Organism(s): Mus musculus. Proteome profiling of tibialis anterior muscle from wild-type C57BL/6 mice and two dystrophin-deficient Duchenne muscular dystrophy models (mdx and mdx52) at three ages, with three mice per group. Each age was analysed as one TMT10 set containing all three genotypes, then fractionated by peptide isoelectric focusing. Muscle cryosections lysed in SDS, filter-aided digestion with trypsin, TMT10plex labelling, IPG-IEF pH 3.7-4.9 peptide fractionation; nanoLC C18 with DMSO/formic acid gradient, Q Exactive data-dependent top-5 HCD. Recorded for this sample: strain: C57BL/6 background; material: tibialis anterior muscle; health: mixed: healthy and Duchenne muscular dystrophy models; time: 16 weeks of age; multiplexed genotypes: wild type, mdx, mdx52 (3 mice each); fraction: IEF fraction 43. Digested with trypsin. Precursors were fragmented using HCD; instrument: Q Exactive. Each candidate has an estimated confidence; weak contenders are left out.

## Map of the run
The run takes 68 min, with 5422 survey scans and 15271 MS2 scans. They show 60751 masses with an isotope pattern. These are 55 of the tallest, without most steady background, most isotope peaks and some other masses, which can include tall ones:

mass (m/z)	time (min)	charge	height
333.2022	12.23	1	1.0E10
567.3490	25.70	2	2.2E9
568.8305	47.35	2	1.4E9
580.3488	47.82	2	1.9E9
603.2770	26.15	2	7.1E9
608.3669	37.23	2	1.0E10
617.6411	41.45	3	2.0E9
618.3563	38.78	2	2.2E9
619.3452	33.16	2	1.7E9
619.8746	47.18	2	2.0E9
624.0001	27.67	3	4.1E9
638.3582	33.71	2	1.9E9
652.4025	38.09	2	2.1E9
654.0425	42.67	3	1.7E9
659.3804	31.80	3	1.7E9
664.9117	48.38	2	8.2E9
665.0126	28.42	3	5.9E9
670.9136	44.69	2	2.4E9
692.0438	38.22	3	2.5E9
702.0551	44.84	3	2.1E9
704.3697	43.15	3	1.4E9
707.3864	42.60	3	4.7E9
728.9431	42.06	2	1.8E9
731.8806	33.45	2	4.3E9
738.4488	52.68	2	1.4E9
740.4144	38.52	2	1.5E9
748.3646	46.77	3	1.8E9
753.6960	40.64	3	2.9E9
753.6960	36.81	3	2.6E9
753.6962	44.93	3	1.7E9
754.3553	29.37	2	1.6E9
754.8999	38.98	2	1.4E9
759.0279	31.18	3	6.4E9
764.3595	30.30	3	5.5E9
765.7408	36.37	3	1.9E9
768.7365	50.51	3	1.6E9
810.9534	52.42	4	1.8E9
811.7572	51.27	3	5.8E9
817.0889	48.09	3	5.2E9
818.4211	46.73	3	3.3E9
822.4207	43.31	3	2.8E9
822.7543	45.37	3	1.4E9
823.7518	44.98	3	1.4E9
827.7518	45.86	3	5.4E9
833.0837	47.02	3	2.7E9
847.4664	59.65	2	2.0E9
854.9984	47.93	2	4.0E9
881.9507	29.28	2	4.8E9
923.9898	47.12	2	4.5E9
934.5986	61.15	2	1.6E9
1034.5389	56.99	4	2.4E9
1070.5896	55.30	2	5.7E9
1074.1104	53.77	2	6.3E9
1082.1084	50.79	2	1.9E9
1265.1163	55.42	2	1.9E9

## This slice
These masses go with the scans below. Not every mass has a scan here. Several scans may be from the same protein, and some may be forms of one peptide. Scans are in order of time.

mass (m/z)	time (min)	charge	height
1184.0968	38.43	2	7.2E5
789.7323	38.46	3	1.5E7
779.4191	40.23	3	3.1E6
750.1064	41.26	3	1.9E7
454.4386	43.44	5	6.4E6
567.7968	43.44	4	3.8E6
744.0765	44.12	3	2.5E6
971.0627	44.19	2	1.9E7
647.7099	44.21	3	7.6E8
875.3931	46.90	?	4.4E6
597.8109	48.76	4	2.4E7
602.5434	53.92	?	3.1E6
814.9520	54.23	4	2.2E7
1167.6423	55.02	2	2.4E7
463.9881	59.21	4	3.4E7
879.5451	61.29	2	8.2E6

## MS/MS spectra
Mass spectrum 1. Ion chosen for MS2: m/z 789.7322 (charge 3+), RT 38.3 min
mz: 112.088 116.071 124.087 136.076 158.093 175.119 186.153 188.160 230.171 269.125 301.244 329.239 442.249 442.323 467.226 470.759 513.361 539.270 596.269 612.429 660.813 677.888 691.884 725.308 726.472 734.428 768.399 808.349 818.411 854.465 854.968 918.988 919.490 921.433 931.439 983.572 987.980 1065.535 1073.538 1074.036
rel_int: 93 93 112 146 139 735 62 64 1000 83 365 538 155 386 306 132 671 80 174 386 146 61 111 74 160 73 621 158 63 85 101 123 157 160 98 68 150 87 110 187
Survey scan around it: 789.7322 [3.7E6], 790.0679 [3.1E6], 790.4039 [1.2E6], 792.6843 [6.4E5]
Rank 1: (+229.16)-VLAVNQENERLM(+15.99)EEYER
Confidence in the match: secure
Competing matches: none
Source protein: Alpha-actinin-2 (Actn2, Q9JI91)
Assignments: Imm-R-NH3 at 112.088, Imm-Y at 136.076, y1-NH3 at 158.093, y1 at 175.119, intact tag at 230.171, a1 at 301.244, b1 at 329.239, b2 at 442.323, y3 at 467.226, b3 at 513.361, y4 at 596.269, b4 at 612.429, b10++ at 691.884, y5 at 725.308, b5 at 726.472, precursor-CH4SO+++ at 768.399, y6-CH4SO at 808.349, y7-CH4SO at 921.433, b7 at 983.572

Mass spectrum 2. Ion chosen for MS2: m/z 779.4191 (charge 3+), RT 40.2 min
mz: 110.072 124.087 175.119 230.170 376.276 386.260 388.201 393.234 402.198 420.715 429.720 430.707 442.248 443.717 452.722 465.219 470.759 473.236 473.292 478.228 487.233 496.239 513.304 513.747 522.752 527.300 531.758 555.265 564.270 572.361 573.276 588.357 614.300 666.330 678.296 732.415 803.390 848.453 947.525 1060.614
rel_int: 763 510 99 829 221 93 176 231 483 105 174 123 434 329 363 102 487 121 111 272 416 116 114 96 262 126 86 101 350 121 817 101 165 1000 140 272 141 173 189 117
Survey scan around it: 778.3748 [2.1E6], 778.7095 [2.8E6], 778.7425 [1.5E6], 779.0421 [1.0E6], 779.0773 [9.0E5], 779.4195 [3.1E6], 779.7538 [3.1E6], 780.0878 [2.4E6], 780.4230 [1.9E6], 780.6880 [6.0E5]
Rank 1: (+229.16)-YGTDHTSATLIVK(+100.02)DEK(+229.16)
Confidence in the match: probable
Competing matches: none
Source protein: Titin (Ttn, A2ASS6)
Assignments: Imm-H at 110.072, intact tag at 230.170, y1 at 376.276, b1 at 393.234, b5++ at 402.198, b6-H2O++ at 443.717, b6++ at 452.722, b7-H2O++ at 487.233, b7++ at 496.239, b8-H2O++ at 522.752, b8++ at 531.758, b9-H2O++ at 573.276, b4 at 666.330, b5 at 803.390, y4 at 848.453, y5 at 947.525, y6 at 1060.614

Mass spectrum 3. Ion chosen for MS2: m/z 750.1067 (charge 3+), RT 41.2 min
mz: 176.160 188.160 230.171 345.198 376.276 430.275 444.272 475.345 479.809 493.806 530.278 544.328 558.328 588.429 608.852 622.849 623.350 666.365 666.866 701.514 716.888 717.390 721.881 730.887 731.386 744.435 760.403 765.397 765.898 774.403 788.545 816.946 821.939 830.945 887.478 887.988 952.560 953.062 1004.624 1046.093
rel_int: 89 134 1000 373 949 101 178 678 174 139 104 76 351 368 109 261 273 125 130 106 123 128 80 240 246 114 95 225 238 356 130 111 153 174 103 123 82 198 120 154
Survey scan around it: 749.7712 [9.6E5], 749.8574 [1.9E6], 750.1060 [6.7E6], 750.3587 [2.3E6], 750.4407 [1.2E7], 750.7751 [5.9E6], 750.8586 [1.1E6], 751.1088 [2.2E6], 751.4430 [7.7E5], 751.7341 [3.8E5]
Rank 1: (+229.16)-DGQK(+229.16)VEESESLIVK(+229.16)
Confidence in the match: secure
Competing matches: none
Source protein: Obscurin-like protein 1 (Obsl1, D3YYU8)
Assignments: intact tag at 230.171, b1 at 345.198, y1 at 376.276, b4++ at 444.272, y2 at 475.345, b5++ at 493.806, b3 at 530.278, b6++ at 558.328, y3 at 588.429, b7++ at 622.849, b7++ isotope at 623.350, b8++ at 666.365, b8++ isotope at 666.866, y4 at 701.514, b9-H2O++ at 721.881, b9++ at 730.887, b9++ isotope at 731.386, precursor-NH3+++ at 744.435, b10-H2O++ at 765.397, b10-H2O++ isotope at 765.898, b10++ at 774.403, y5 at 788.545, b11-H2O++ at 821.939, b11++ at 830.945, y13++ at 952.560, y7 at 1004.624

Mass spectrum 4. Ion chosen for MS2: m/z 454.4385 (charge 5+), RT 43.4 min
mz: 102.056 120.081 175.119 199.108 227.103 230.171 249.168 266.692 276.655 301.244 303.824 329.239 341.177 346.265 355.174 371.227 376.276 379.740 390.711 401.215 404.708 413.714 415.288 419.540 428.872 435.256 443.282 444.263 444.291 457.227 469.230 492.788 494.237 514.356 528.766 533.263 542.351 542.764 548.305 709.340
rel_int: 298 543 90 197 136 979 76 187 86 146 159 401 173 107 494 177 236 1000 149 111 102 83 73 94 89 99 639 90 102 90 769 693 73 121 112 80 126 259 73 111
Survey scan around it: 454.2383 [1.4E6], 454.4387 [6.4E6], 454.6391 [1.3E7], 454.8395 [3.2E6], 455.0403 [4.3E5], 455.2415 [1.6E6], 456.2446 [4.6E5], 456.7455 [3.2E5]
Rank 1: (+229.16)-VNVEVEFAEPEPERK(+229.16), carrying a calcium ion in place of two protons (+37.947 Da) at an undetermined site
Confidence in the match: probable
Competing matches: none
Source protein: Titin (Ttn, A2ASS6)
Assignments: Imm-E at 102.056, Imm-F at 120.081, int EP-CO at 199.108, int EP at 227.103, intact tag at 230.171, y2++ at 266.692, a1 at 301.244, b1 at 329.239, y4-NH3++ at 371.227, y1 at 376.276, y4++ at 379.740, a2 at 415.288, y5-H2O++ at 435.256, b2 at 443.282, y5++ at 444.263, y6++ at 492.788, a3 at 514.356, b3 at 542.351, y7-H2O++ at 548.305, b4 at 709.340

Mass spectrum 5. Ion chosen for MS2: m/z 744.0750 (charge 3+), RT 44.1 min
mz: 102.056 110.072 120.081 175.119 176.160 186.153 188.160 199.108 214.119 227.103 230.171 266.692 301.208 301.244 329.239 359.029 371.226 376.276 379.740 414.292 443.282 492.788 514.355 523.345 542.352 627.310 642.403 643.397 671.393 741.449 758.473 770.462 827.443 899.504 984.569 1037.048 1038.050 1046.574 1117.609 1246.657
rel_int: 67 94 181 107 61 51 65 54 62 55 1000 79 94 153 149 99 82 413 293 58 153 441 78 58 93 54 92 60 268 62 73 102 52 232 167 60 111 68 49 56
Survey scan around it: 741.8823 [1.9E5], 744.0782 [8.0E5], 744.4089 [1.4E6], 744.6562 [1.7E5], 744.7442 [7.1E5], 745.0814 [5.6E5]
Against scan 4, this peptide measures about 37.95 Da lighter. Shared peaks include that scan's b1, b2, b3, y1, y2++, y4++ and y6++. Shifted by that mass: that scan's b4 to 671.393.
Rank 1: (+229.16)-VNVEVEFAEPEPERK(+229.16)
Confidence in the match: secure
Competing matches: none
Source protein: Titin (Ttn, A2ASS6)
Assignments: Imm-E at 102.056, Imm-F at 120.081, int EP-CO at 199.108, int NV at 214.119, int EP at 227.103, intact tag at 230.171, y2++ at 266.692, a1 at 301.244, b1 at 329.239, y4-NH3++ at 371.226, y1 at 376.276, y4++ at 379.740, b2 at 443.282, y6++ at 492.788, a3 at 514.355, b3 at 542.352, a4 at 643.397, b4 at 671.393, y4-NH3 at 741.449, y4 at 758.473, b5 at 770.462, b6 at 899.504, y6 at 984.569, b7 at 1046.574, b8 at 1117.609, b9 at 1246.657

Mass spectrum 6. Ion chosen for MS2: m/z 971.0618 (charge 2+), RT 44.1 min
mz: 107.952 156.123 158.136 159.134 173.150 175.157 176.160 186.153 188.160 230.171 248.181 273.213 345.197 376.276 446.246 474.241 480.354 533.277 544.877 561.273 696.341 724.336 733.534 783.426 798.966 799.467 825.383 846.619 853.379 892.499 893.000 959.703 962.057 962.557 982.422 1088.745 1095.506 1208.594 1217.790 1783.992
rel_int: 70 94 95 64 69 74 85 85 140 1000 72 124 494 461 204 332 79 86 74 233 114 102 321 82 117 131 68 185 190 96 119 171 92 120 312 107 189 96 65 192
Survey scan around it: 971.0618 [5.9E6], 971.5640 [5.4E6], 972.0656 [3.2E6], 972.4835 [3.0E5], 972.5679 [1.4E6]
Rank 1: (+229.16)-DESYEELLK(+229.16)K(+229.16)
Confidence in the match: secure
Competing matches: none
Source protein: Titin (Ttn, A2ASS6)
Assignments: intact tag at 230.171, b1 at 345.197, y1 at 376.276, a2 at 446.246, b2 at 474.241, a3 at 533.277, y5++ at 544.877, b3 at 561.273, a4 at 696.341, b4 at 724.336, y2 at 733.534, b9++ at 783.426, y9++ at 798.966, y9++ isotope at 799.467, a5 at 825.383, y3 at 846.619, b5 at 853.379, y4 at 959.703, precursor-H2O++ at 962.057, precursor-NH3++ at 962.557, b6 at 982.422, y5 at 1088.745, b7 at 1095.506, b8 at 1208.594, y6 at 1217.790

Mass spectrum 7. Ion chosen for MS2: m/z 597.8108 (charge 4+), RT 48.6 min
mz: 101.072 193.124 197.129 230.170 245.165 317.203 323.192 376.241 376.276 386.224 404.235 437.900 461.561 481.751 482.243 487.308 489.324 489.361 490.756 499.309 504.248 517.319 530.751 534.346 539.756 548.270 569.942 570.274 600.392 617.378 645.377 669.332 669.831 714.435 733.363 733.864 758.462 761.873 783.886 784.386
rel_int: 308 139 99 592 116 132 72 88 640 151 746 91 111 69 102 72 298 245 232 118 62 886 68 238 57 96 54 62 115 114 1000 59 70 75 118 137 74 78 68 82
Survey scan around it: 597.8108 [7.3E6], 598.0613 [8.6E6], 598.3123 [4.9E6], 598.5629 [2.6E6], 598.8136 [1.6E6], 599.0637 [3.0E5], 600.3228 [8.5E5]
Rank 1: (+229.16)-SSIQITGALEDQM(+15.99)NQLK(+229.16) plus a calcium ion in place of two protons (+37.947 Da), site not determined
Confidence in the match: uncertain
Competing matches: none
Source protein: Alpha-actinin-2 (Actn2, Q9JI91), if the peptide is right
Assignments: Imm-Q at 101.072, intact tag at 230.170, b1 at 317.203, a2 at 376.241, y1 at 376.276, b2-H2O at 386.224, b2 at 404.235, a3 at 489.324, y2 at 489.361, b3-H2O at 499.309, b3 at 517.319, y3-NH3 at 600.392, a4 at 617.378, b4 at 645.377, y4-NH3 at 714.435, b5 at 758.462

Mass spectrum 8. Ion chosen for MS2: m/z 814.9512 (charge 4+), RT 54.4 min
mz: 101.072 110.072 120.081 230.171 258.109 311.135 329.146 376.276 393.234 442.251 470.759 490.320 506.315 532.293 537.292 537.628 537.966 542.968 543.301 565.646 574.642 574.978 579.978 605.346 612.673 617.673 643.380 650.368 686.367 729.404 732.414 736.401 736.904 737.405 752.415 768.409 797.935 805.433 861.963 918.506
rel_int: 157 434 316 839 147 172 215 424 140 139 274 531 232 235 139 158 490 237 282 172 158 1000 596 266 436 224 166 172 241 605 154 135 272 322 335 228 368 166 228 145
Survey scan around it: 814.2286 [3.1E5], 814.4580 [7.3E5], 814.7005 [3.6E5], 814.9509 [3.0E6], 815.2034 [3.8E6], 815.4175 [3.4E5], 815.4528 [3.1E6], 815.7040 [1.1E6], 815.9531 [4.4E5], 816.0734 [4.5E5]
Rank 1: not identified

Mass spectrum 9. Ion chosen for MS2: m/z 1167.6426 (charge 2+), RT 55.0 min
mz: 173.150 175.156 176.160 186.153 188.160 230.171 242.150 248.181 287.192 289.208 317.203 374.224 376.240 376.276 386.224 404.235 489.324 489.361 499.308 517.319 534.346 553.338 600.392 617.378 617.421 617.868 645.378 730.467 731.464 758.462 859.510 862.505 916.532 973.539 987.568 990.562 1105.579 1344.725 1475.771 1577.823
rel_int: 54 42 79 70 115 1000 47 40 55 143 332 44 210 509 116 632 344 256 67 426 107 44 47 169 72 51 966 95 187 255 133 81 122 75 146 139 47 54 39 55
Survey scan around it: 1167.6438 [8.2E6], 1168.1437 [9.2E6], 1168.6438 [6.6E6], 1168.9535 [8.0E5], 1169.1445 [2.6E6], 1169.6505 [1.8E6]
Rank 1: (+229.16)-SSIQITGALEDQMNQLK(+229.16)
Confidence in the match: secure
Competing matches: none
Source protein: Alpha-actinin-2 (Actn2, Q9JI91)
Assignments: intact tag at 230.171, int IQ at 242.150, a1 at 289.208, b1 at 317.203, a2 at 376.240, y1 at 376.276, b2-H2O at 386.224, b2 at 404.235, a3 at 489.324, y2 at 489.361, b3-H2O at 499.308, b3 at 517.319, y3-NH3 at 600.392, a4 at 617.378, y3 at 617.421, b4 at 645.378, a5 at 730.467, y4 at 731.464, b5 at 758.462, b6 at 859.510, y5 at 862.505, b7 at 916.532, y6-NH3 at 973.539, b8 at 987.568, y6 at 990.562, y7 at 1105.579, b11 at 1344.725, y11 at 1475.771

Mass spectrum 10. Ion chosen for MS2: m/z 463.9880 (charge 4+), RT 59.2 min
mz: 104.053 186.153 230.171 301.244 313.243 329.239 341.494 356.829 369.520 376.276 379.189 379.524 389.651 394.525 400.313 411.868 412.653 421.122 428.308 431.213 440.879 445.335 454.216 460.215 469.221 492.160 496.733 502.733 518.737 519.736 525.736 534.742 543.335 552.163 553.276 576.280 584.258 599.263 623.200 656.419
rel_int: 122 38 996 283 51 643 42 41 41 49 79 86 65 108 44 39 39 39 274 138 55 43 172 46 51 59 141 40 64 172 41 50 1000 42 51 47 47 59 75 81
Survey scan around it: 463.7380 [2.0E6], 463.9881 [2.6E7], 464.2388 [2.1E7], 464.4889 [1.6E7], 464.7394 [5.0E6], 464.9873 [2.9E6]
Rank 1: (+229.16)-VVDLMAYMASK(+229.16)E + a calcium ion in place of two protons (+37.947 Da) (site open)
Confidence in the match: outside chance
Competing matches: none
Source protein: Glyceraldehyde-3-phosphate dehydrogenase (Gapdh, P16858), if the peptide is right
Assignments: Imm-M at 104.053, intact tag at 230.171, a1 at 301.244, b1 at 329.239, a2 at 400.313, b2 at 428.308, b3 at 543.335, y8++ at 599.263, b4 at 656.419

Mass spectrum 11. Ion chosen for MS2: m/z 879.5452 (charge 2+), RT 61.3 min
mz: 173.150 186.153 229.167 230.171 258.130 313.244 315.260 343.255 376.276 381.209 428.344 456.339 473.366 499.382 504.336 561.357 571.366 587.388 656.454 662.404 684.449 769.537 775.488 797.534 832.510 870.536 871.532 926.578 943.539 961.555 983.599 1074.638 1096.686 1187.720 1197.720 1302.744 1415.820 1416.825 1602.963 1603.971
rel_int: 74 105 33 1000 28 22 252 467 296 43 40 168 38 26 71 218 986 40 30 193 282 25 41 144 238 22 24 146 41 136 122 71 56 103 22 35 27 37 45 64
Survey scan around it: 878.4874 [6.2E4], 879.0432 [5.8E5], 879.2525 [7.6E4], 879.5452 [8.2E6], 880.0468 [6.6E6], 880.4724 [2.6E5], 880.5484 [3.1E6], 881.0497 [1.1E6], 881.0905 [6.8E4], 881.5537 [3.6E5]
Rank 1: (+229.16)-LLDLLEGLTGQK(+229.16)
Confidence in the match: secure
Competing matches: none
Source protein: Dystrophin (Dmd, P11531)
Assignments: intact tag at 230.171, a1 at 315.260, b1 at 343.255, y1 at 376.276, a2 at 428.344, b2 at 456.339, y2 at 504.336, y3 at 561.357, b3 at 571.366, a4 at 656.454, y4 at 662.404, b4 at 684.449, a5 at 769.537, y5 at 775.488, b5 at 797.534, y6 at 832.510, precursor-H2O++ at 870.536, b6 at 926.578, y7-H2O at 943.539, y7 at 961.555, b7 at 983.599, y8 at 1074.638, b8 at 1096.686, y9 at 1187.720, b9 at 1197.720, y10 at 1302.744, y11 at 1415.820, y11 isotope at 1416.825

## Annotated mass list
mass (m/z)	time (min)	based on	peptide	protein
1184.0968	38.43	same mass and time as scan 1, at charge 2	(+229.16)-VLAVNQENERLM(+15.99)EEYER	Actn2
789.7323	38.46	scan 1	(+229.16)-VLAVNQENERLM(+15.99)EEYER	Actn2
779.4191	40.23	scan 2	(+229.16)-YGTDHTSATLIVK(+100.02)DEK(+229.16)	Ttn
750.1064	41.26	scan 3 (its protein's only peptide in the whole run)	(+229.16)-DGQK(+229.16)VEESESLIVK(+229.16)	Obsl1 (rests on one peptide)
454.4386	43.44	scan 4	(+229.16)-VNVEVEFAEPEPERK(+229.16) + a calcium ion in place of two protons (+37.947 Da) (site open)	Ttn
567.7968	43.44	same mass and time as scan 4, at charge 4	(+229.16)-VNVEVEFAEPEPERK(+229.16) + a calcium ion in place of two protons (+37.947 Da) (site open)	Ttn
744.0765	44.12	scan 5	(+229.16)-VNVEVEFAEPEPERK(+229.16)	Ttn
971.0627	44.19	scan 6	(+229.16)-DESYEELLK(+229.16)K(+229.16)	Ttn
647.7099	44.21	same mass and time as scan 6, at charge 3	(+229.16)-DESYEELLK(+229.16)K(+229.16)	Ttn
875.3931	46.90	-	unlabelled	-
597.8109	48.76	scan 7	(+229.16)-SSIQITGALEDQM(+15.99)NQLK(+229.16) and a calcium ion in place of two protons (+37.947 Da), position not fixed by the fragments (only a guess)	Actn2, if the peptide is right
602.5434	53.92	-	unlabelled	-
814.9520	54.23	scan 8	unlabelled	-
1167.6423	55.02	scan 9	(+229.16)-SSIQITGALEDQMNQLK(+229.16)	Actn2
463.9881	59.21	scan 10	(+229.16)-VVDLMAYMASK(+229.16)E and a calcium ion in place of two protons (+37.947 Da), position not fixed by the fragments (only a guess)	Gapdh, if the peptide is right
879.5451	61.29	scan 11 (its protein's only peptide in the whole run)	(+229.16)-LLDLLEGLTGQK(+229.16)	Dmd (rests on one peptide)

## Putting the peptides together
- Scans 1 and 9: 2 peptides of Alpha-actinin-2 (Actn2, Q9JI91). These scans cover residues 272-288 and 663-679 of its 894 residues. Scan 7 may belong here too.
- Scans 2, 4, 5 and 6: 3 peptides of Titin (Ttn, A2ASS6). These scans cover residues 1651-1665, 1789-1804 and 2030-2039 of its 35213 residues.